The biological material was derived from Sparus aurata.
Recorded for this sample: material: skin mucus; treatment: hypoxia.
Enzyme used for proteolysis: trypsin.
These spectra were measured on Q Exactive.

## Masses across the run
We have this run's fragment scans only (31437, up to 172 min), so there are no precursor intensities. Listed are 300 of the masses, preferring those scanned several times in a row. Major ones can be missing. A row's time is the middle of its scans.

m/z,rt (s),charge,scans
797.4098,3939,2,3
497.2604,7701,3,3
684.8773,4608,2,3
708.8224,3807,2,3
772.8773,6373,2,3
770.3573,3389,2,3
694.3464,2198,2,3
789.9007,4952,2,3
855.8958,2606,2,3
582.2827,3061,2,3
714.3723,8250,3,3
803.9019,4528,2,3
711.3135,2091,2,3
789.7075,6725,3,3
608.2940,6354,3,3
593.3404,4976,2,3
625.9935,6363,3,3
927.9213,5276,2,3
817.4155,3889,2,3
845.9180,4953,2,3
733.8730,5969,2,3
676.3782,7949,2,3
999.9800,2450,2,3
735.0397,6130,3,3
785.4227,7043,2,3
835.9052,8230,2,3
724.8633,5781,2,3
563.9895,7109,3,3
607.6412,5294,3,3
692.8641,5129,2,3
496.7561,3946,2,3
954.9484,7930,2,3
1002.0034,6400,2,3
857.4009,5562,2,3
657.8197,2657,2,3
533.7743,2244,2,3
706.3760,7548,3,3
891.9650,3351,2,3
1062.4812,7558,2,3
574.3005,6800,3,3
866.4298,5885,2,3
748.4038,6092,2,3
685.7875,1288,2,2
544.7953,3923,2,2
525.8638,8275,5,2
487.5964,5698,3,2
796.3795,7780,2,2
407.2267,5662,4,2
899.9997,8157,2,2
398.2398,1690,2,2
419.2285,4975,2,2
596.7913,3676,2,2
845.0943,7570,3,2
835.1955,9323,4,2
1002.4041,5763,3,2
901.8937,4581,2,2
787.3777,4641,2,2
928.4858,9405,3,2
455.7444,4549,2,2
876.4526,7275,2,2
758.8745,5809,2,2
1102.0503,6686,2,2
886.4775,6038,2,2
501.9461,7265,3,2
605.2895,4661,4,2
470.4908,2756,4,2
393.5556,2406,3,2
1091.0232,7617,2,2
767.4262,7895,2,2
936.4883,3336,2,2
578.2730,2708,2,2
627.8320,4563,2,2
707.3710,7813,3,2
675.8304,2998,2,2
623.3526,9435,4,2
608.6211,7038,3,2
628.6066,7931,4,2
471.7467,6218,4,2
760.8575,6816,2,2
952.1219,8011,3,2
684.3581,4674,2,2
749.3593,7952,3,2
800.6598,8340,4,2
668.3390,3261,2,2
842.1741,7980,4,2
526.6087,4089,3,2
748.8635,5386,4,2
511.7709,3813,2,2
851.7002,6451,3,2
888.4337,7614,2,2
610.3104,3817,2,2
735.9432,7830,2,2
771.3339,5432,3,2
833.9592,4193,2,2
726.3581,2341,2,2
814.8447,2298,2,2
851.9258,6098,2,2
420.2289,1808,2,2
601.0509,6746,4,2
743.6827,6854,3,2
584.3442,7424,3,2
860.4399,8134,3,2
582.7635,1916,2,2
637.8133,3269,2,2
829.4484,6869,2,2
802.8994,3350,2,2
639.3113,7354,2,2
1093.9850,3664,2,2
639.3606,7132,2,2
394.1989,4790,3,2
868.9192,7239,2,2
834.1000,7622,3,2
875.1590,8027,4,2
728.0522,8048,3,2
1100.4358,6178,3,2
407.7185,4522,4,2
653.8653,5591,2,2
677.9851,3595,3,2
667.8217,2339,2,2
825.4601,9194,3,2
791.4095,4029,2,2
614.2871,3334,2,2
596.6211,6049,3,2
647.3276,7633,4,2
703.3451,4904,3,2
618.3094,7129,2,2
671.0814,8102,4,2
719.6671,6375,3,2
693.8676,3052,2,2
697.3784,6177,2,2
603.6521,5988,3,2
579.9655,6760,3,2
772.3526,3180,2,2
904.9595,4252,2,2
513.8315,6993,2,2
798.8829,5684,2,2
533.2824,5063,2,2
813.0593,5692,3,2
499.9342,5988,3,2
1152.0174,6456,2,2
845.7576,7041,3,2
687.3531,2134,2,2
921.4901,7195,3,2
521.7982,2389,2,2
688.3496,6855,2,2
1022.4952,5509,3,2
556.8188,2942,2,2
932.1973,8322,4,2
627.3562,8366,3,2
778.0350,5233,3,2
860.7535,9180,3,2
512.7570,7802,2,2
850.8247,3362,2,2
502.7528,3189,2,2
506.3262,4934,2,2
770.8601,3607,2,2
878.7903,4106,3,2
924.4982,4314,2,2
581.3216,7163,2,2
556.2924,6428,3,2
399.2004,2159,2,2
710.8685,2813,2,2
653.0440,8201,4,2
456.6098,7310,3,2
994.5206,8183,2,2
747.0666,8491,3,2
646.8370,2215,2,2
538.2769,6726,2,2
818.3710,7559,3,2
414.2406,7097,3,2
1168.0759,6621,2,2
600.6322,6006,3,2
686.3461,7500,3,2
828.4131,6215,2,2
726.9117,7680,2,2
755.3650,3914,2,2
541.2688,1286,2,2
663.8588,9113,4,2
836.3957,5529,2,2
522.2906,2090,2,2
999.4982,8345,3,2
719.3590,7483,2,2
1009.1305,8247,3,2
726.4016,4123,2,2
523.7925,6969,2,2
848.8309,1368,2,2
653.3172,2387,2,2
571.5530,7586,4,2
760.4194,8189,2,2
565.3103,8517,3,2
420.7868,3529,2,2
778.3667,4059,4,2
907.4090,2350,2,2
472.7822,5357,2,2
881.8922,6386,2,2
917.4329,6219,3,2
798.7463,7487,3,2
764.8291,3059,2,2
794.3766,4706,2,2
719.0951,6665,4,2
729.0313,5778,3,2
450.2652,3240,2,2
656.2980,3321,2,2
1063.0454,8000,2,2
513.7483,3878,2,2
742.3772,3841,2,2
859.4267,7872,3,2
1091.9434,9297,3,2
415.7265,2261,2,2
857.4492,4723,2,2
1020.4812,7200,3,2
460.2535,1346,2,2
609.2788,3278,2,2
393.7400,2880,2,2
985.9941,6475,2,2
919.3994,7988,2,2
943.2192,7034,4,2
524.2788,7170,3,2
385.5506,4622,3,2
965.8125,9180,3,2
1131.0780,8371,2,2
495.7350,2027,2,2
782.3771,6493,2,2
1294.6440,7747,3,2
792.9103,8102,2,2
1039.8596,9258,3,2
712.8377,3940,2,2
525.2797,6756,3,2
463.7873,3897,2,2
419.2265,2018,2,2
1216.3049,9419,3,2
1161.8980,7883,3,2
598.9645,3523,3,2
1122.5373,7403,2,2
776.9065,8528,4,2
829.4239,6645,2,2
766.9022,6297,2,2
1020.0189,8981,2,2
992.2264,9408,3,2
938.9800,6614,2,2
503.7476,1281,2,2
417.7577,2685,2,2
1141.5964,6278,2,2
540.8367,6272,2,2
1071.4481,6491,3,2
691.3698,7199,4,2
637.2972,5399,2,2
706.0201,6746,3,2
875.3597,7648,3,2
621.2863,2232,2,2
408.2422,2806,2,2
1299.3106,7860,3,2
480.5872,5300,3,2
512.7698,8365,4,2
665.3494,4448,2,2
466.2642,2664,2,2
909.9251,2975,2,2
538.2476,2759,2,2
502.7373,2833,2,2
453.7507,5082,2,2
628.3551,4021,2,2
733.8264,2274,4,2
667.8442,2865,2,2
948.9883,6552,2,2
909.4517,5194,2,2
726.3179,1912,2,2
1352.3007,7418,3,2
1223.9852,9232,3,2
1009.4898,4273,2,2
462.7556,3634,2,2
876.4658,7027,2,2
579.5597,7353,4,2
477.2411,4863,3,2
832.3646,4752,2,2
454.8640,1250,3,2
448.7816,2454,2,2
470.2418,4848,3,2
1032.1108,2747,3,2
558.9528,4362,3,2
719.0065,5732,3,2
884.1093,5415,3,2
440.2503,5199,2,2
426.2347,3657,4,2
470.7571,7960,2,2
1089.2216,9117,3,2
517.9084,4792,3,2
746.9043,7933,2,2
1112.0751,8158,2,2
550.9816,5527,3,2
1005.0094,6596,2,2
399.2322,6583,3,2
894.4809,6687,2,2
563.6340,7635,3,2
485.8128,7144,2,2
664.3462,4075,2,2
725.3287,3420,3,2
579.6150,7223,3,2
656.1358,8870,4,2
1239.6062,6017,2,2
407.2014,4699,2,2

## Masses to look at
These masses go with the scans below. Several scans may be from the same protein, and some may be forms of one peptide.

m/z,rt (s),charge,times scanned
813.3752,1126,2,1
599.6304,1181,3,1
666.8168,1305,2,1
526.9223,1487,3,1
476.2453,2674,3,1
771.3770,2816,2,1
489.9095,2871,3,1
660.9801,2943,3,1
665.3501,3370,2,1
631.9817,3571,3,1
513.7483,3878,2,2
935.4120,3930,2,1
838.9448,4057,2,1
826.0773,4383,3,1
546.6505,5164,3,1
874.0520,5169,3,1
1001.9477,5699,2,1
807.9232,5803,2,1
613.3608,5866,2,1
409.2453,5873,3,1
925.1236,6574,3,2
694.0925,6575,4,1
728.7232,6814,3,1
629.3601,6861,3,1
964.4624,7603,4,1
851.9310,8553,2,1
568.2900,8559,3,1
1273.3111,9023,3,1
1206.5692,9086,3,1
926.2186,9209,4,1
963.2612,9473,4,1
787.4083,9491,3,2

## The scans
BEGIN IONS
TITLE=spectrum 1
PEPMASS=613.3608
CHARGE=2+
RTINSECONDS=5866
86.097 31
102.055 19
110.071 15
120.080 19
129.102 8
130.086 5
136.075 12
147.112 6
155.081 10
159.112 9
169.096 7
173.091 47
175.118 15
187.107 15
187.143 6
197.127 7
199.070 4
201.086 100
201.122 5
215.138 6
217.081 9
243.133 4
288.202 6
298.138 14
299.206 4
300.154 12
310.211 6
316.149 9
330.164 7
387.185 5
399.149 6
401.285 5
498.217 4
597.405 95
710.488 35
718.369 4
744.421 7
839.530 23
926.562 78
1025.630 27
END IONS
Match: AEVSELPVIIR
Chance of being right: 99%
Other candidates: n/a
What each peak is: 86.097 (immonium L/I) | 102.055 (immonium E) | 159.112 (internal-VS-CO) | 169.096 (internal-VS-H2O) | 173.091 (a2) | 175.118 (y1) | 187.107 (internal-VS) | 197.127 (internal-PV) | 199.070 (internal-SE-H2O) | 201.086 (b2) | 215.138 (internal-EL-CO) | 217.081 (internal-SE) | 243.133 (internal-EL) | 288.202 (y2) | 298.138 (internal-EVS-H2O) | 299.206 (y5++) | 300.154 (b3) | 310.211 (internal-LPV) | 316.149 (internal-EVS) | 330.164 (internal-SEL) | 387.185 (b4) | 401.285 (y3) | 498.217 (b5-H2O) | 597.405 (y5) | 710.488 (y6) | 839.530 (y7) | 926.562 (y8) | 1025.630 (y9)

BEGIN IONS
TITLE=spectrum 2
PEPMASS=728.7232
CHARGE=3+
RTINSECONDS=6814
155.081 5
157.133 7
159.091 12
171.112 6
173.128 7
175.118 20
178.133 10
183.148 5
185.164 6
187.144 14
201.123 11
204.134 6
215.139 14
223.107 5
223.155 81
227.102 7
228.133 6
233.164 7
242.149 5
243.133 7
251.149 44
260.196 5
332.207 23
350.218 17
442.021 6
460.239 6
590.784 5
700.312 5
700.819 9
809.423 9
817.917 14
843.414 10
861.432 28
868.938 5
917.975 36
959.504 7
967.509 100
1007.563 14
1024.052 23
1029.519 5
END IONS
Match: HIVLSGGTTMYPGLPSRLER
Chance of being right: 90%
Other candidates: n/a
What each peak is: 155.081 (internal-PG) | 171.112 (internal-GL) | 173.128 (internal-LS-CO) | 175.118 (y1) | 201.123 (internal-LS) | 215.139 (internal-LE-CO) | 223.155 (a2) | 243.133 (internal-LE) | 251.149 (b2) | 332.207 (b3-H2O) | 350.218 (b3) | 817.917 (y15++) | 861.432 (y16++) | 917.975 (y17++) | 967.509 (y18++) | 1007.563 (y9-NH3) | 1024.052 (y19++)

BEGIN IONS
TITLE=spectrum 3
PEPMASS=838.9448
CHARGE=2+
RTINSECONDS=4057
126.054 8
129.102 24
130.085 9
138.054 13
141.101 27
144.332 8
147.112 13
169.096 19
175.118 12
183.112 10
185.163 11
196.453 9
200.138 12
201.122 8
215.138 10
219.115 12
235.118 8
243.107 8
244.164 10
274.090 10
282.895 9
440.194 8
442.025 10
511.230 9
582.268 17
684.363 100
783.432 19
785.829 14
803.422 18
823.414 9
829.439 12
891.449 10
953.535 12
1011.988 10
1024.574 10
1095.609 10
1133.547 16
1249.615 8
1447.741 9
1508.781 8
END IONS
Match: APPMNAAAAVVPPGASGAK
Chance of being right: 99%
Other candidates: n/a
What each peak is: 129.102 (y1-H2O) | 130.085 (y1-NH3) | 141.101 (a2) | 147.112 (y1) | 169.096 (b2) | 200.138 (y2-H2O) | 201.122 (y2-NH3) | 440.194 (internal-PPMN) | 511.230 (b5) | 582.268 (b6) | 684.363 (y8) | 783.432 (y9) | 803.422 (y18++) | 953.535 (y11) | 1024.574 (y12) | 1095.609 (y13) | 1508.781 (y17)

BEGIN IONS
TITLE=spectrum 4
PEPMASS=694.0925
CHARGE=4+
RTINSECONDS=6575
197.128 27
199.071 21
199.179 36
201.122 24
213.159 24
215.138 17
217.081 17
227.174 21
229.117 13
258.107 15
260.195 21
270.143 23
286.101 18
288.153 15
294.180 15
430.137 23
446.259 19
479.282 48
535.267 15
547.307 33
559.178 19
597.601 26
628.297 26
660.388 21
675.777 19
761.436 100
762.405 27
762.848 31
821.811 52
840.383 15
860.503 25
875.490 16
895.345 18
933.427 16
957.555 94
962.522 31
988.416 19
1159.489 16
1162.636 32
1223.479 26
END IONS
Match: GAGETTGVVHFEQESESAPVTLTGEIK
Chance of being right: 90%
Other candidates: n/a
What each peak is: 258.107 (internal-AGE) | 260.195 (y2) | 446.259 (y4) | 479.282 (y9++) | 547.307 (y5) | 660.388 (y6) | 761.436 (y7) | 860.503 (y8) | 957.555 (y9)

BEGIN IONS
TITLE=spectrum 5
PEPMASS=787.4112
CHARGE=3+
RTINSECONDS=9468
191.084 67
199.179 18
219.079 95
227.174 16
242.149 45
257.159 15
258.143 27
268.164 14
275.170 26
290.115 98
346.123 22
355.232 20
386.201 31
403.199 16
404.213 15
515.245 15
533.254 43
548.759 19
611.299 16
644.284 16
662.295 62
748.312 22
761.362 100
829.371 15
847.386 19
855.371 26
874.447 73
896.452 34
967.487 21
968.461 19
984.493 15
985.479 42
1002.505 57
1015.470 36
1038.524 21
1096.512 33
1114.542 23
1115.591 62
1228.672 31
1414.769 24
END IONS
Match: SMALTEDVVSVILQLVEEEQK
Chance of being right: 99%
Other candidates: n/a
What each peak is: 191.084 (a2) | 199.179 (internal-IL-CO) | 219.079 (b2) | 227.174 (internal-IL) | 242.149 (internal-LQ) | 257.159 (y2-H2O) | 258.143 (y2-NH3) | 275.170 (y2) | 290.115 (b3) | 346.123 (internal-TED) | 355.232 (internal-ILQ) | 386.201 (y3-H2O) | 403.199 (b4) | 404.213 (y3) | 515.245 (y4-H2O) | 533.254 (y4) | 644.284 (y5-H2O) | 662.295 (y5) | 748.312 (b7) | 761.362 (y6) | 829.371 (b8-H2O) | 847.386 (b8) | 874.447 (y7) | 984.493 (y8-H2O) | 985.479 (y8-NH3) | 1002.505 (y8) | 1015.470 (b10-H2O) | 1114.542 (b11-H2O) | 1115.591 (y9) | 1228.672 (y10) | 1414.769 (y12)

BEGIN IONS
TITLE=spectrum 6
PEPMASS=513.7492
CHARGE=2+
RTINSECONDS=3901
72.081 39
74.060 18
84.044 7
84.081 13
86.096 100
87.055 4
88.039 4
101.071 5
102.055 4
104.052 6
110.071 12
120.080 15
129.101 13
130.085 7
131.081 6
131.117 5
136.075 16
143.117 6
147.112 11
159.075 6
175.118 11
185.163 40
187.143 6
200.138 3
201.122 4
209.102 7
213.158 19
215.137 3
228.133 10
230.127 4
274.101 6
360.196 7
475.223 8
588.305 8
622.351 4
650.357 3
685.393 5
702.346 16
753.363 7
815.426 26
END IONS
Match: TGDMFQSLK
Chance of being right: 98%
Other candidates: n/a
What each peak is: 74.060 (a1) | 84.044 (immonium Q-NH3) | 84.081 (immonium K-NH3) | 86.096 (immonium L/I) | 88.039 (immonium D) | 101.071 (immonium Q) | 104.052 (immonium M) | 120.080 (immonium F) | 129.101 (y1-H2O) | 130.085 (y1-NH3) | 131.081 (a2) | 147.112 (y1) | 159.075 (b2) | 274.101 (b3) | 622.351 (y5)

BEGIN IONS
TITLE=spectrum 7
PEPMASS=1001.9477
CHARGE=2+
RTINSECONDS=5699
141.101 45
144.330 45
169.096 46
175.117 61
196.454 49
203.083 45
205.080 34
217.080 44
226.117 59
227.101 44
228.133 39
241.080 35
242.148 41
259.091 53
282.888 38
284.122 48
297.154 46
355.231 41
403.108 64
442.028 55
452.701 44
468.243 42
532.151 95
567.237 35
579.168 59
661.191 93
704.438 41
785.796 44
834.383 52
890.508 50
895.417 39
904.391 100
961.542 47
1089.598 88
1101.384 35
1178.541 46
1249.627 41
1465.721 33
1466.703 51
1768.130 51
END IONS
Match: LGLAVIHGEAQC[Carbamidomethyl]SESDMAD
Chance of being right: 98%
Other candidates: n/a
What each peak is: 205.080 (y2) | 242.148 (internal-GLA) | 355.231 (b4) | 704.438 (b7) | 834.383 (b16++) | 890.508 (b9) | 961.542 (b10) | 1089.598 (b11) | 1249.627 (b12)

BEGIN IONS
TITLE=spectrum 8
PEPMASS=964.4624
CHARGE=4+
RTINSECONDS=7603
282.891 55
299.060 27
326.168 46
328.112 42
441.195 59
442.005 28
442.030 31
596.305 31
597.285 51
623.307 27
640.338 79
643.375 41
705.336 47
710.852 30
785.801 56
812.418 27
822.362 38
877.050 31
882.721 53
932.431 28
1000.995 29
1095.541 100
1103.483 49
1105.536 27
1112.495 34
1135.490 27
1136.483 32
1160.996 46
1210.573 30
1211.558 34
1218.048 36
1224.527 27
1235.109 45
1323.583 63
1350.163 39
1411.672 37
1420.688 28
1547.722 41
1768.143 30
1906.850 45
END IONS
Match: LVTVEC[Carbamidomethyl]GRPMFQEPMMPGTPSSPLDPTEQPGPQNK selected as M+2
Chance of being right: 60%
Other candidates: something else 40%
What each peak is: 326.168 (internal-PLD) | 597.285 (y11-NH3++) | 623.307 (y6-NH3) | 640.338 (y6) | 710.852 (y13++) | 1095.541 (y10) | 1210.573 (y11) | 1218.048 (y23++) | 1420.688 (y13) | 1547.722 (b13) | 1906.850 (b16)

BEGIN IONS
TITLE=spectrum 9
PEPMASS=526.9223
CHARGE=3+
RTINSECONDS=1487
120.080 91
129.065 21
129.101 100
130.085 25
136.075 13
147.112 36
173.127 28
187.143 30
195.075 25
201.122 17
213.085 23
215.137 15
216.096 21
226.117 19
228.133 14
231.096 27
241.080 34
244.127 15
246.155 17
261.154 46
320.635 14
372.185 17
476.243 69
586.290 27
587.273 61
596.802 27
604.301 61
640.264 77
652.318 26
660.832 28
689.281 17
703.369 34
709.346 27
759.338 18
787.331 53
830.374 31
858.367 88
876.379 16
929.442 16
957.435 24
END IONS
Match: EEQDRFAVQSQNK
Chance of being right: 99%
Other candidates: n/a
What each peak is: 120.080 (immonium F) | 129.101 (y1-H2O) | 130.085 (y1-NH3) | 147.112 (y1) | 216.096 (internal-QS) | 228.133 (internal-VQ) | 231.096 (a2) | 241.080 (b2-H2O) | 244.127 (y2-NH3) | 261.154 (y2) | 320.635 (b5-H2O++) | 372.185 (y3-NH3) | 476.243 (y4) | 586.290 (y5-H2O) | 587.273 (y5-NH3) | 596.802 (y10++) | 604.301 (y5) | 640.264 (b5-H2O) | 652.318 (y11-NH3++) | 660.832 (y11++) | 703.369 (y6) | 787.331 (b6-H2O) | 858.367 (b7-H2O) | 876.379 (b7) | 957.435 (b8-H2O)

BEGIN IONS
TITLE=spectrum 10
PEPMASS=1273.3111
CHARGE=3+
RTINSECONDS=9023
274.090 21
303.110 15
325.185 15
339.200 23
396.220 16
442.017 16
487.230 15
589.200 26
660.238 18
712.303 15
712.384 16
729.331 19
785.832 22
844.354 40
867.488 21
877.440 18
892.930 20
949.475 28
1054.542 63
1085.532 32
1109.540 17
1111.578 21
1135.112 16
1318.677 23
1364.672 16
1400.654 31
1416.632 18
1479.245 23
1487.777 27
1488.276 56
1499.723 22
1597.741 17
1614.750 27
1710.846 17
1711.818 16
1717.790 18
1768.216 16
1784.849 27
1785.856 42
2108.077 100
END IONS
Match: IAAC[Carbamidomethyl]ANQDPLQGSTGLIPLLGIDVWEHAYYLQYK
Chance of being right: 90%
Other candidates: n/a
What each peak is: 303.110 (internal-AAC[Carbamidomethyl]) | 339.200 (internal-PLQ) | 396.220 (internal-PLQG) | 487.230 (b5) | 712.303 (b7-NH3) | 729.331 (b7) | 844.354 (b8) | 877.440 (y6) | 892.930 (y14++) | 949.475 (y15++) | 1054.542 (y17++) | 1085.532 (y8) | 1318.677 (y23++) | 1400.654 (y10) | 1487.777 (y26++) | 1488.276 (y26++ 13C) | 1499.723 (y11) | 1597.741 (b16) | 1614.750 (y12) | 1710.846 (b17) | 1784.849 (y14) | 1785.856 (y14 13C) | 2108.077 (y17)

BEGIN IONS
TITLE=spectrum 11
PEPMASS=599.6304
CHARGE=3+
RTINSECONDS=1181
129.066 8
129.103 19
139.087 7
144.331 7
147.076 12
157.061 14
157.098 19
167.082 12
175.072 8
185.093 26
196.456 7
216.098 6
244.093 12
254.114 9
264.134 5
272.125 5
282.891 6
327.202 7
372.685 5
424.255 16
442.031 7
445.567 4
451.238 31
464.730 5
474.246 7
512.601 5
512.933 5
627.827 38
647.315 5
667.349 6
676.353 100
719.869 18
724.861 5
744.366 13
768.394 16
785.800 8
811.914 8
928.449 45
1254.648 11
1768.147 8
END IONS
Match: SSSPSPPTKPSPSEQQR
Chance of being right: 99%
Other candidates: n/a
What each peak is: 147.076 (a2) | 157.061 (b2-H2O) | 157.098 (internal-SP-CO) | 167.082 (internal-SP-H2O) | 175.072 (b2) | 185.093 (internal-SP) | 244.093 (b3-H2O) | 254.114 (internal-SSP-H2O) | 272.125 (internal-SSP) | 327.202 (internal-PTK) | 372.685 (y6++) | 424.255 (internal-PPTK) | 464.730 (y8++) | 512.601 (y14+++) | 512.933 (y14+++ 13C) | 627.827 (y11++) | 647.315 (y5) | 667.349 (y12-H2O++) | 676.353 (y12++) | 719.869 (y13++) | 744.366 (y6) | 768.394 (y14++) | 811.914 (y15++) | 928.449 (y8) | 1254.648 (y11)

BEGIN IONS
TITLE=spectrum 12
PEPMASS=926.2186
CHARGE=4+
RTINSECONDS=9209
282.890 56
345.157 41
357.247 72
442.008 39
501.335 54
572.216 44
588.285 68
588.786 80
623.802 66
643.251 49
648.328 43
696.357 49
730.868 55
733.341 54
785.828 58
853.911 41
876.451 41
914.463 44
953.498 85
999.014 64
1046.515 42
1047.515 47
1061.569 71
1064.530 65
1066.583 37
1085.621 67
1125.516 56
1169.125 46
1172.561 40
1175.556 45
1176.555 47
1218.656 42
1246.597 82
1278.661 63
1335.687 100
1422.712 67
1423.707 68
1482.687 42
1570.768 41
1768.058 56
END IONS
Match: LQYRQELDEALTNMGLGSLFSGPDLSGISDHPLK
Chance of being right: 90%
Other candidates: n/a
What each peak is: 357.247 (y3) | 588.285 (b9++) | 588.786 (b9++ 13C) | 623.802 (b10++) | 696.357 (y6) | 730.868 (b12++) | 876.451 (y17-H2O++) | 914.463 (b7-NH3) | 953.498 (y9) | 999.014 (y20++) | 1046.515 (b8) | 1047.515 (b8 13C) | 1064.530 (y21++) | 1066.583 (y10) | 1175.556 (b9) | 1176.555 (b9 13C) | 1246.597 (b10) | 1278.661 (y12) | 1335.687 (y13) | 1422.712 (y14) | 1423.707 (y14 13C)

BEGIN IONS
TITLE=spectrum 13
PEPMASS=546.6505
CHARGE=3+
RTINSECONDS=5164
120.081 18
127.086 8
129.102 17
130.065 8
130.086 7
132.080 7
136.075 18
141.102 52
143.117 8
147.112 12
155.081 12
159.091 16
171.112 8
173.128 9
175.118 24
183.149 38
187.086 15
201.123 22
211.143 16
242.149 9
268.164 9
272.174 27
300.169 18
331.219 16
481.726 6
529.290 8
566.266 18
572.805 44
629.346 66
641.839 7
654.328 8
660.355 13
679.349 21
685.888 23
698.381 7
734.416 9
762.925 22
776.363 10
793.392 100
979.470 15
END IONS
Match: LGPILSSVSIPQDRR
Chance of being right: 99%
Other candidates: n/a
What each peak is: 143.117 (a2) | 171.112 (b2) | 175.118 (y1) | 268.164 (b3) | 331.219 (y2) | 529.290 (y9++) | 572.805 (y10++) | 629.346 (y11++) | 654.328 (y5-NH3) | 685.888 (y12++) | 734.416 (y13++) | 762.925 (y14++)
Another precursor seems to contribute: LWNLNNYR/2 at m/z 546.78, with 300.169 (b2) | 566.266 (y4) | 679.349 (y5) | 793.392 (y6) | 979.470 (y7)

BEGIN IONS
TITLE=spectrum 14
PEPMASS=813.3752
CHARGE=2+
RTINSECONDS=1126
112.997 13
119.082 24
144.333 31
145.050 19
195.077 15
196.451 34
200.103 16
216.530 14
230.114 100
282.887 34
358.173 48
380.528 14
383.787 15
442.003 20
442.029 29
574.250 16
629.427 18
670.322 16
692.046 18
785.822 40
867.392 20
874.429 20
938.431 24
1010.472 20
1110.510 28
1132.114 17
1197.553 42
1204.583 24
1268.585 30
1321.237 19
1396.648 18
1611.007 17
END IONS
Match: TQQASTAADQSATM[Oxidation]AK
Chance of being right: 90%
Other candidates: n/a
What each peak is: 200.103 (internal-QA) | 230.114 (b2) | 358.173 (b3) | 670.322 (b7-H2O) | 867.392 (y8) | 874.429 (y9-CH4SO) | 938.431 (y9) | 1110.510 (y11) | 1197.553 (y12) | 1204.583 (y13-CH4SO) | 1268.585 (y13) | 1396.648 (y14)

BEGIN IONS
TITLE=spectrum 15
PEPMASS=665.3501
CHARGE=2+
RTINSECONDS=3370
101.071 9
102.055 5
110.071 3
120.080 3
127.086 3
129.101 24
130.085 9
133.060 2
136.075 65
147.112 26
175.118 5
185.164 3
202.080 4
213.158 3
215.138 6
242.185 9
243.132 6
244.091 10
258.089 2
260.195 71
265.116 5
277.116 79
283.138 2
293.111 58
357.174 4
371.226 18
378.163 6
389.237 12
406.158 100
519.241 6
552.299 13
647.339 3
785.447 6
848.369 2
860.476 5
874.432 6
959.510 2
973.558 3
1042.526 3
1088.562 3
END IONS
Match: ELQLEAQEELK
Chance of being right: 99%
Other candidates: n/a
What each peak is: 101.071 (immonium Q) | 102.055 (a1) | 129.101 (y1-H2O) | 130.085 (y1-NH3) | 147.112 (y1) | 215.138 (a2) | 242.185 (y2-H2O) | 243.132 (b2) | 260.195 (y2) | 371.226 (y3-H2O) | 389.237 (y3)

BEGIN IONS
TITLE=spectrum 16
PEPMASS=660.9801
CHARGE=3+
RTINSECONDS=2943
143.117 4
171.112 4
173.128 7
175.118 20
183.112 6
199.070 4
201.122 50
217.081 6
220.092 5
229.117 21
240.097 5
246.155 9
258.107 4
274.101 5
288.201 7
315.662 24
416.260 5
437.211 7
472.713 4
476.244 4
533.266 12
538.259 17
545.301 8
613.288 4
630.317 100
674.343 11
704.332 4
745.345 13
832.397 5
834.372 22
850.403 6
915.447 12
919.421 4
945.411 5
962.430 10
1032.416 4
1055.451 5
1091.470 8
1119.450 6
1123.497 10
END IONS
Match: DLAHTPSQSEGLDPGTEAR
Chance of being right: 99%
Other candidates: n/a
What each peak is: 143.117 (internal-GL-CO) | 171.112 (internal-GL) | 175.118 (y1) | 199.070 (internal-SE-H2O) | 201.122 (a2) | 217.081 (internal-SE) | 229.117 (b2) | 246.155 (y2) | 274.101 (internal-SEG) | 315.662 (y6++) | 437.211 (b4) | 476.244 (y4) | 533.266 (y5) | 538.259 (b5) | 613.288 (y6-NH3) | 630.317 (y6) | 704.332 (b7-H2O) | 745.345 (y7) | 832.397 (b8-H2O) | 850.403 (b8) | 915.447 (y9) | 919.421 (b9-H2O) | 1123.497 (b11)

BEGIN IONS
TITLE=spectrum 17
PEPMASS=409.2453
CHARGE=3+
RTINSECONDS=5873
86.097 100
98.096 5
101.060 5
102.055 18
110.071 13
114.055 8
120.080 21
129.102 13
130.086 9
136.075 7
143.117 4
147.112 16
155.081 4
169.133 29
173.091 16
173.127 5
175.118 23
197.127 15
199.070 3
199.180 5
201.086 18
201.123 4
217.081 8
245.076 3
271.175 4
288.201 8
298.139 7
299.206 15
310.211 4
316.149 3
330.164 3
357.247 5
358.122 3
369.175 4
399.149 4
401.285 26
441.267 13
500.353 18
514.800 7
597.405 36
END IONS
Same neutral mass as scan 1, in a different charge state and at about the same time. Recurring here: that scan's b2, y1, y2, y3, y5 and y5++.
Match: AEVSELPVIIR
Chance of being right: 90%
Other candidates: n/a
What each peak is: 86.097 (immonium L/I) | 102.055 (immonium E) | 169.133 (internal-PV-CO) | 173.091 (a2) | 175.118 (y1) | 197.127 (internal-PV) | 199.070 (internal-SE-H2O) | 201.086 (b2) | 217.081 (internal-SE) | 271.175 (y2-NH3) | 288.201 (y2) | 298.139 (internal-EVS-H2O) | 299.206 (y5++) | 310.211 (internal-LPV) | 316.149 (internal-EVS) | 330.164 (internal-SEL) | 369.175 (b4-H2O) | 401.285 (y3) | 500.353 (y4) | 597.405 (y5)

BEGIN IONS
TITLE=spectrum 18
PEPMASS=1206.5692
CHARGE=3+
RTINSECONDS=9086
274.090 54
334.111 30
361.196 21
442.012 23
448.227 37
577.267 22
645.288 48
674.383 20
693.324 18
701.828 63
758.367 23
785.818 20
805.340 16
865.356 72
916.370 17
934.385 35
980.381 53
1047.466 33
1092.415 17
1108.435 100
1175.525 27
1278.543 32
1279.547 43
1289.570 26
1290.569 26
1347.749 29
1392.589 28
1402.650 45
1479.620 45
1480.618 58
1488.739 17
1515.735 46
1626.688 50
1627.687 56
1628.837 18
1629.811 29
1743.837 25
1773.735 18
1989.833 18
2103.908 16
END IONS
Match: no reliable match

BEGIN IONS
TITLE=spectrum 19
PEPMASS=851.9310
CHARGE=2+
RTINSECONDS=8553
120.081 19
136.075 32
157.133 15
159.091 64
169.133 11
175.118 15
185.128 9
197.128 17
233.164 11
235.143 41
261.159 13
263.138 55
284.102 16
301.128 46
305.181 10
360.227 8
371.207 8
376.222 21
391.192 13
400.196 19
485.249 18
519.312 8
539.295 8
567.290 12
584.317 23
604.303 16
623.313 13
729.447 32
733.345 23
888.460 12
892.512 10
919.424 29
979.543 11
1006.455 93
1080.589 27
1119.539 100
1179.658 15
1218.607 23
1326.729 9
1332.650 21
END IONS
Match: AIWNVISWENVSER
Chance of being right: 99%
Other candidates: n/a
What each peak is: 157.133 (a2) | 159.091 (immonium W) | 175.118 (y1) | 185.128 (b2) | 301.128 (internal-WN) | 371.207 (b3) | 391.192 (y3) | 400.196 (internal-WNV) | 485.249 (b4) | 567.290 (b5-NH3) | 584.317 (b5) | 604.303 (y5) | 733.345 (y6) | 919.424 (y7) | 1006.455 (y8) | 1119.539 (y9) | 1218.607 (y10) | 1332.650 (y11)

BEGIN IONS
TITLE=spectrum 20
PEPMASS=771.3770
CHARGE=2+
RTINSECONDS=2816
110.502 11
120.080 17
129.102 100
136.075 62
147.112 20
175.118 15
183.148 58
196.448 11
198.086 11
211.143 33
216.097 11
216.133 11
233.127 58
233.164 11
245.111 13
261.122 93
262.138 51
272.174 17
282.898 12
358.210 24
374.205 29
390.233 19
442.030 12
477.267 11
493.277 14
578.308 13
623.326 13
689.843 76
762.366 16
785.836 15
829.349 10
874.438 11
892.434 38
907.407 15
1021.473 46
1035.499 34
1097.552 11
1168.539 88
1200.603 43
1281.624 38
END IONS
Match: YPIFEGQETSKKD
Chance of being right: 99%
Other candidates: n/a
What each peak is: 120.080 (immonium F) | 136.075 (immonium Y) | 183.148 (internal-PI-CO) | 211.143 (internal-PI) | 216.133 (internal-SK) | 233.127 (a2) | 245.111 (y2-NH3) | 261.122 (b2) | 262.138 (y2) | 358.210 (internal-PIF) | 374.205 (b3) | 390.233 (y3) | 477.267 (y4) | 578.308 (y5) | 689.843 (y12++) | 762.366 (prec-H2O++) | 892.434 (y8) | 1021.473 (y9) | 1168.539 (y10) | 1281.624 (y11)

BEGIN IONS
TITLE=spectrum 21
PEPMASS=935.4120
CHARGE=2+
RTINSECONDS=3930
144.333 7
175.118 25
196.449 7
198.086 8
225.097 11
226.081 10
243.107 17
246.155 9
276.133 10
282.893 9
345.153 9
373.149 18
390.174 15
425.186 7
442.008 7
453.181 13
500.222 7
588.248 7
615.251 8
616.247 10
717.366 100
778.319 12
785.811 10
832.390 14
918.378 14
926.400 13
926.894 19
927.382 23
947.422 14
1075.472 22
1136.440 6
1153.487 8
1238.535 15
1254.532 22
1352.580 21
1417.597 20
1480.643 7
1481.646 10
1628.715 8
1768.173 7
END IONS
Match: QNFQNYQDDPC[Carbamidomethyl]TLAR
Chance of being right: 99%
Other candidates: n/a
What each peak is: 175.118 (y1) | 225.097 (b2-H2O) | 226.081 (b2-NH3) | 243.107 (b2) | 246.155 (y2) | 276.133 (internal-FQ) | 373.149 (b3-NH3) | 390.174 (b3) | 500.222 (b4-H2O) | 615.251 (b5-NH3) | 717.366 (y6) | 832.390 (y7) | 926.400 (prec-H2O++) | 926.894 (prec-NH3++) | 947.422 (y8) | 1075.472 (y9) | 1238.535 (y10) | 1352.580 (y11) | 1480.643 (y12) | 1481.646 (y12 13C)

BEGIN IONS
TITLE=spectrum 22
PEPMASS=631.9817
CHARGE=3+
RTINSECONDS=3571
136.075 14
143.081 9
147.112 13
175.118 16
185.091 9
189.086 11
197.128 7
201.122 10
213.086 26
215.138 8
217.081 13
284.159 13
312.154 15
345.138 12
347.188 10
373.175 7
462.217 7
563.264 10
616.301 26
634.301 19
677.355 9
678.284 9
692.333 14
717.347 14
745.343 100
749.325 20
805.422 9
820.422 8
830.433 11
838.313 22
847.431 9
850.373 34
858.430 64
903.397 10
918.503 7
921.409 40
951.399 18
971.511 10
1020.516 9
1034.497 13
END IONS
Match: RVSSGEEILATDATDAEK selected as M+2
Chance of being right: 99%
Other candidates: n/a
What each peak is: 147.112 (y1) | 189.086 (internal-TD-CO) | 217.081 (internal-TD) | 347.188 (y3) | 373.175 (b7++) | 462.217 (y4) | 563.264 (y5) | 616.301 (b6) | 634.301 (y6) | 717.347 (a7) | 745.343 (b7) | 749.325 (y7) | 830.433 (a8) | 850.373 (y8) | 858.430 (b8) | 903.397 (y9-H2O) | 921.409 (y9) | 971.511 (b9) | 1034.497 (y10)

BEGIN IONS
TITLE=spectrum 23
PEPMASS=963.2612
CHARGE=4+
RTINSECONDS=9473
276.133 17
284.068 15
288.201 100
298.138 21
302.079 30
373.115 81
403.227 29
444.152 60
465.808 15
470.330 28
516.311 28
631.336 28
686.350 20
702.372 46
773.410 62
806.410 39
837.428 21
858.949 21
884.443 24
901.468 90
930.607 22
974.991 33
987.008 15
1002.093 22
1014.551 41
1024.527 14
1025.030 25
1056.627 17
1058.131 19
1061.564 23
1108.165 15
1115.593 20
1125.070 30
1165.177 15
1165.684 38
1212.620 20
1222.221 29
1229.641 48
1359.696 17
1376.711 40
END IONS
Match: FGAPEALFQPHLINVEGAGVAELLFNTIQAADIDLR
Chance of being right: 90%
Other candidates: n/a
What each peak is: 276.133 (b3) | 288.201 (y2) | 298.138 (internal-APE) | 403.227 (y3) | 516.311 (y4) | 631.336 (y5) | 686.350 (b7) | 702.372 (y6) | 773.410 (y7) | 884.443 (y8-NH3) | 901.468 (y8) | 974.991 (b19++) | 1014.551 (y9) | 1024.527 (b20++) | 1025.030 (b20++ 13C) | 1115.593 (y10) | 1212.620 (y11-NH3) | 1229.641 (y11) | 1376.711 (y12)

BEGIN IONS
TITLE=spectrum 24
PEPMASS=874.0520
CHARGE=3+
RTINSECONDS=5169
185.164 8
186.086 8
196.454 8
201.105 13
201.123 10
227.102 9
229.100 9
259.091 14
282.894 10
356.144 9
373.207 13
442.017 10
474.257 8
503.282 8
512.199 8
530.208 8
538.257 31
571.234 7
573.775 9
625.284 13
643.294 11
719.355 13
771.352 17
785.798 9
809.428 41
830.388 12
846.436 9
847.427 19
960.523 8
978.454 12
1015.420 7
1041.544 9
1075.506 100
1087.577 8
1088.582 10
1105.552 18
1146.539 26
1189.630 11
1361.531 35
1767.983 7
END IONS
Match: SPEESIQEDSGSDIAPMQTDDQLK
Chance of being right: 90%
Other candidates: n/a
What each peak is: 201.105 (internal-PM-CO) | 201.123 (internal-SI) | 227.102 (internal-PE) | 229.100 (internal-PM) | 259.091 (internal-EE) | 356.144 (internal-PEE) | 503.282 (y4) | 512.199 (b5-H2O) | 530.208 (b5) | 538.257 (y9++) | 573.775 (y10++) | 625.284 (b6-H2O) | 643.294 (b6) | 719.355 (y6) | 771.352 (b7) | 830.388 (y7-NH3) | 978.454 (y8) | 1015.420 (b9) | 1075.506 (y9) | 1146.539 (y10) | 1361.531 (b13)

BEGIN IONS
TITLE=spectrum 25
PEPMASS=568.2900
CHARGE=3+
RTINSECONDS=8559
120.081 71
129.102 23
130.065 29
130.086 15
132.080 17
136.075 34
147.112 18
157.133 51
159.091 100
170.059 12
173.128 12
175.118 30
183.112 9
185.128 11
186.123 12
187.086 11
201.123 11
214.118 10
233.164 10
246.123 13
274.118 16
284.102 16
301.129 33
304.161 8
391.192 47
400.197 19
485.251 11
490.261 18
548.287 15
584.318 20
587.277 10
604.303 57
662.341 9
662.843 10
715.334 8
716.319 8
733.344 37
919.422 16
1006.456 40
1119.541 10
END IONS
The same neutral mass as scan 19, at another charge and at about the same time. Recurring here: scan 19's b5, y1, y3, y5, y6, y7, y8 and y9.
Match: AIWNVISWENVSER
Chance of being right: 99%
Other candidates: n/a
What each peak is: 157.133 (a2) | 159.091 (immonium W) | 173.128 (internal-IS-CO) | 175.118 (y1) | 183.112 (internal-IS-H2O) | 185.128 (b2) | 186.123 (internal-NV-CO) | 201.123 (internal-IS) | 214.118 (internal-NV) | 246.123 (internal-SW-CO) | 274.118 (internal-SW) | 301.129 (internal-WN) | 304.161 (y2) | 391.192 (y3) | 400.197 (internal-WNV) | 485.251 (b4) | 490.261 (y4) | 584.318 (b5) | 587.277 (y5-NH3) | 604.303 (y5) | 715.334 (y6-H2O) | 716.319 (y6-NH3) | 733.344 (y6) | 919.422 (y7) | 1006.456 (y8) | 1119.541 (y9)

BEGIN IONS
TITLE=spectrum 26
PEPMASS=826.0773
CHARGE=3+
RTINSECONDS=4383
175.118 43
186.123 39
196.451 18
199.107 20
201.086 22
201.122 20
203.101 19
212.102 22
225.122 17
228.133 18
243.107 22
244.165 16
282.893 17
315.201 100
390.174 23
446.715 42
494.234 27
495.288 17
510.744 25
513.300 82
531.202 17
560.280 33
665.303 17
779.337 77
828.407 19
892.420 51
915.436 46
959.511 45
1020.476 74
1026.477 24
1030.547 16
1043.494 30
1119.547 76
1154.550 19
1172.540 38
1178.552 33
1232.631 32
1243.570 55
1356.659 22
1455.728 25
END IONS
Match: no reliable match

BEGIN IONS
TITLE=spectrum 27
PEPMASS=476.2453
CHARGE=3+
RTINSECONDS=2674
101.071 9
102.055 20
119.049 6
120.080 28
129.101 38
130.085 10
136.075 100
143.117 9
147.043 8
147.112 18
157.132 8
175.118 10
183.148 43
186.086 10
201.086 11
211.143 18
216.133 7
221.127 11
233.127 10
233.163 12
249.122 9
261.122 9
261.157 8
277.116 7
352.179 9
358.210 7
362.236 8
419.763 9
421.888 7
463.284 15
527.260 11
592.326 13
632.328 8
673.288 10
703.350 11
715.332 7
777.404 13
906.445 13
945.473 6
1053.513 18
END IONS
Relative to scan 20, the neutral mass is about 115.03 Da lighter. Recurring here: that scan's b2. Shifted by that mass: that scan's y2 to 147.112 (y1 here), y4 to 362.236 (y3 here), y5 to 463.284 (y4 here), y8 to 777.404 (y7 here), y9 to 906.445 (y8 here).
Match: YPIFEGQETSKK
Chance of being right: 99%
Other candidates: n/a
What each peak is: 101.071 (immonium Q) | 102.055 (immonium E) | 120.080 (immonium F) | 129.101 (y1-H2O) | 130.085 (y1-NH3) | 136.075 (immonium Y) | 147.112 (y1) | 183.148 (internal-PI-CO) | 186.086 (internal-GQ) | 211.143 (internal-PI) | 216.133 (internal-SK) | 233.127 (a2) | 233.163 (internal-IF-CO) | 249.122 (internal-FE-CO) | 261.122 (b2) | 261.157 (internal-IF) | 277.116 (internal-FE) | 352.179 (y6-NH3++) | 358.210 (internal-PIF) | 362.236 (y3) | 421.888 (y11+++) | 463.284 (y4) | 527.260 (y9++) | 592.326 (y5) | 632.328 (y11++) | 703.350 (y6-NH3) | 777.404 (y7) | 906.445 (y8) | 1053.513 (y9)

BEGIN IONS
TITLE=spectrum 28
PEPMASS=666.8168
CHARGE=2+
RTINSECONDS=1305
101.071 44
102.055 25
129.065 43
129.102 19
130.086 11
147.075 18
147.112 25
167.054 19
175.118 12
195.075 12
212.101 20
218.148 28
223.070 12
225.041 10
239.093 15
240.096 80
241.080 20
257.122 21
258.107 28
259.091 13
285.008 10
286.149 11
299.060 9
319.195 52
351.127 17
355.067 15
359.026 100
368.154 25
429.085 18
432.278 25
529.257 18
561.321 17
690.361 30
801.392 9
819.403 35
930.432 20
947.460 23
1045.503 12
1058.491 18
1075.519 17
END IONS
Match: EQQQEEEITAK
Chance of being right: 99%
Other candidates: n/a
What each peak is: 101.071 (immonium Q) | 102.055 (a1) | 129.102 (y1-H2O) | 130.086 (y1-NH3) | 147.112 (y1) | 218.148 (y2) | 240.096 (b2-H2O) | 241.080 (b2-NH3) | 257.122 (internal-QQ) | 258.107 (b2) | 259.091 (internal-EE) | 319.195 (y3) | 368.154 (b3-H2O) | 432.278 (y4) | 529.257 (y9-H2O++) | 561.321 (y5) | 690.361 (y6) | 801.392 (y7-H2O) | 819.403 (y7) | 930.432 (y8-NH3) | 947.460 (y8) | 1058.491 (y9-NH3) | 1075.519 (y9)

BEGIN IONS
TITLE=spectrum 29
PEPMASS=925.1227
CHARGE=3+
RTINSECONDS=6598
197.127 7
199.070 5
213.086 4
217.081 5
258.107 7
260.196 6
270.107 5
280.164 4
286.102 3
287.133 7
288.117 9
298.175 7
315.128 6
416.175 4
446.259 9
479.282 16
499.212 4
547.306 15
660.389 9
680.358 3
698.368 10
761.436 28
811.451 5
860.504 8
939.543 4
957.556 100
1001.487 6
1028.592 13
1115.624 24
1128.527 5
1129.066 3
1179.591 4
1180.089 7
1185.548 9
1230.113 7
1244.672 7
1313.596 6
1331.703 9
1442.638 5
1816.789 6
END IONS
Same neutral mass as scan 4, at another charge and at about the same time. The peaks in common include that scan's y2, y4, y5, y6, y7, y8, y9 and y9++.
Match: GAGETTGVVHFEQESESAPVTLTGEIK
Chance of being right: 99%
Other candidates: n/a
What each peak is: 197.127 (internal-PV) | 199.070 (internal-ES-H2O) | 217.081 (internal-ES) | 258.107 (internal-EQ) | 260.196 (y2) | 270.107 (internal-GET-H2O) | 280.164 (internal-PVT-H2O) | 287.133 (a4) | 288.117 (internal-GET) | 298.175 (internal-PVT) | 315.128 (b4) | 416.175 (b5) | 446.259 (y4) | 479.282 (y9++) | 499.212 (b6-H2O) | 547.306 (y5) | 660.389 (y6) | 761.436 (y7) | 860.504 (y8) | 939.543 (y9-H2O) | 957.556 (y9) | 1001.487 (y18++) | 1028.592 (y10) | 1115.624 (y11) | 1129.066 (y21++) | 1179.591 (y22++) | 1180.089 (y22++ 13C) | 1185.548 (b12) | 1230.113 (y23++) | 1244.672 (y12) | 1313.596 (b13) | 1331.703 (y13) | 1442.638 (b14) | 1816.789 (b18)

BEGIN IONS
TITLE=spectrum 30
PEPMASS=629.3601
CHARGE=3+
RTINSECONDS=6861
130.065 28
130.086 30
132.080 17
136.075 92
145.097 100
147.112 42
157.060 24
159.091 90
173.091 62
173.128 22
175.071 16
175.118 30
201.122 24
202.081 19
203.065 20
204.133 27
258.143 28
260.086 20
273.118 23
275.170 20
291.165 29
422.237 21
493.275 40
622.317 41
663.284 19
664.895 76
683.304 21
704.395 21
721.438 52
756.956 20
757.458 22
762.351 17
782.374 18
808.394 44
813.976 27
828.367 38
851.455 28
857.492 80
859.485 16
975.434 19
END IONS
Match: not identified
Some peaks fit a peptide that may have been co-isolated: SDGIKPDDFTWEAFQK/3 at m/z 628.63, with 147.112 (y1) | 203.065 (b2) | 260.086 (b3) | 275.170 (y2) | 422.237 (y3) | 493.275 (y4) | 622.317 (y5) | 808.394 (y6)

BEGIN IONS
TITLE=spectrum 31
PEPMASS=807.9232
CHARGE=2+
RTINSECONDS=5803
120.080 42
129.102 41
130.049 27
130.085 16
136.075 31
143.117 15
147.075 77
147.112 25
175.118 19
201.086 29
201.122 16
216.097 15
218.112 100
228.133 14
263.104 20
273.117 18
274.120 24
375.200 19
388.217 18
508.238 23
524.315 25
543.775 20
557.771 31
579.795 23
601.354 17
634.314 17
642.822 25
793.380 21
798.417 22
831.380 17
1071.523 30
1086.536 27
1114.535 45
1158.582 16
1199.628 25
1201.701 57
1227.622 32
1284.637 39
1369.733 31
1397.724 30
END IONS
Match: TGNAGGRLAC[Carbamidomethyl]GVIGIAQ
Chance of being right: 98%
Other candidates: n/a
What each peak is: 130.049 (y1-NH3) | 147.075 (y1) | 201.086 (y2-NH3) | 218.112 (y2) | 273.117 (b3) | 388.217 (y4) | 508.238 (b11++) | 557.771 (b12++) | 634.314 (b14-NH3++) | 642.822 (b14++) | 798.417 (b9) | 1086.536 (a12) | 1114.535 (b12) | 1199.628 (a13) | 1227.622 (b13) | 1284.637 (b14) | 1369.733 (a15) | 1397.724 (b15)

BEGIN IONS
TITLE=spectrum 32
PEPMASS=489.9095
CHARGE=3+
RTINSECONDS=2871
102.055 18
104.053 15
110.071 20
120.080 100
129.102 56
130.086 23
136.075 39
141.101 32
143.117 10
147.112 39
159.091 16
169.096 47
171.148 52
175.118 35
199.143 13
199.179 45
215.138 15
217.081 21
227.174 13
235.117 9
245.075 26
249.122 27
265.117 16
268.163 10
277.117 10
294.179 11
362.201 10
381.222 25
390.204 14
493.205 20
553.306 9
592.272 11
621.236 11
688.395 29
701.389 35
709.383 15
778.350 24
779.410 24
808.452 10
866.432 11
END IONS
Match: LLDEMSPETAPHK
Chance of being right: 99%
Other candidates: n/a
What each peak is: 102.055 (immonium E) | 104.053 (immonium M) | 110.071 (immonium H) | 129.102 (y1-H2O) | 130.086 (y1-NH3) | 147.112 (y1) | 199.179 (a2) | 227.174 (b2) | 381.222 (y3) | 390.204 (y7++) | 553.306 (y5) | 866.432 (y8)

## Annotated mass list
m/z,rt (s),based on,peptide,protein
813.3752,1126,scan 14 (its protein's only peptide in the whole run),TQQASTAADQSATM[Oxidation]AK,BLTP3B (rests on one peptide)
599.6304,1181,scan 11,SSSPSPPTKPSPSEQQR,WIPF2
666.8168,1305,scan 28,EQQQEEEITAK,fam83hb
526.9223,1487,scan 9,EEQDRFAVQSQNK,ACAT2
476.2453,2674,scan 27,YPIFEGQETSKK,GARS1
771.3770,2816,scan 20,YPIFEGQETSKKD,GARS1
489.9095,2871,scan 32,LLDEMSPETAPHK,FECH
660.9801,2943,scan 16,DLAHTPSQSEGLDPGTEAR,CCNK
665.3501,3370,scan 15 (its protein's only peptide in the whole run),ELQLEAQEELK,BPTF (rests on one peptide)
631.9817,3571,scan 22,RVSSGEEILATDATDAEK selected as M+2,fam83hb
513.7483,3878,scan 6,TGDMFQSLK,rela
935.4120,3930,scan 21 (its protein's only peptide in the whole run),QNFQNYQDDPC[Carbamidomethyl]TLAR,stat2 (rests on one peptide)
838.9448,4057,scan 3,APPMNAAAAVVPPGASGAK,rela
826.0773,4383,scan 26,unassigned,-
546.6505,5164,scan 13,LGPILSSVSIPQDRR,rela
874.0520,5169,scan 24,SPEESIQEDSGSDIAPMQTDDQLK,OGA
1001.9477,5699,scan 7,LGLAVIHGEAQC[Carbamidomethyl]SESDMAD,PRPSAP1
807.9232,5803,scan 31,TGNAGGRLAC[Carbamidomethyl]GVIGIAQ,Cu-Zn-SOD
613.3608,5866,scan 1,AEVSELPVIIR,GARS1
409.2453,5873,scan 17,AEVSELPVIIR,GARS1
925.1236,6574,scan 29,GAGETTGVVHFEQESESAPVTLTGEIK,Cu-Zn-SOD
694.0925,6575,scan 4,GAGETTGVVHFEQESESAPVTLTGEIK,Cu-Zn-SOD
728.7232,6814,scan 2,HIVLSGGTTMYPGLPSRLER,Zgc:101810 (A0A671VKG1)
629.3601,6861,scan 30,unassigned,-
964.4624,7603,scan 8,LVTVEC[Carbamidomethyl]GRPMFQEPMMPGTPSSPLDPTEQPGPQNK selected as M+2 (uncertain),"PRKCI, if the peptide is right"
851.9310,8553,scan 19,AIWNVISWENVSER,Mn-SOD
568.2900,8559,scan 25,AIWNVISWENVSER,Mn-SOD
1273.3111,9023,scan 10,IAAC[Carbamidomethyl]ANQDPLQGSTGLIPLLGIDVWEHAYYLQYK,Mn-SOD
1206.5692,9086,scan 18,unassigned,-
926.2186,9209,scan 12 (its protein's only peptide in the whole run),LQYRQELDEALTNMGLGSLFSGPDLSGISDHPLK,serpinf2a (rests on one peptide)
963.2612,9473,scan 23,FGAPEALFQPHLINVEGAGVAELLFNTIQAADIDLR,Zgc:101810 (A0A671VKG1)
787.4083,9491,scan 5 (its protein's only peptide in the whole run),SMALTEDVVSVILQLVEEEQK,ZC3HC1 (rests on one peptide)

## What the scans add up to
- Scans 1, 17, 20 and 27: 3 peptides of Glycine--tRNA ligase (GARS1, A0A671WEN4). These scans cover residues 706-716 and 732-744 of its 748 residues.
- Scans 2 and 23: 2 peptides of Zgc:101810 (zgc:101810, A0A671VKG1). These scans cover residues 259-294 and 302-321 of its 396 residues.
- Scans 3, 6 and 13: 3 peptides of V-rel avian reticuloendotheliosis viral oncogene homolog A (rela, A0A671TMQ7). These scans cover residues 306-329 and 342-360 of its 630 residues.
- Scans 4, 29 and 31: 2 peptides of Superoxide dismutase [Cu-Zn] (Cu-Zn-SOD, M9NZV8). These scans cover residues 11-37 and 138-154 of its 154 residues.
- Scans 10, 19 and 25: 2 peptides of Superoxide dismutase (Mn-SOD, M9P0B0). These scans cover residues 164-197 and 206-219 of its 225 residues.
- Scans 22 and 28: 2 peptides of Family with sequence similarity 83 member Hb (fam83hb, A0A671UF93). These scans cover residues 789-799 and 967-984 of its 1202 residues.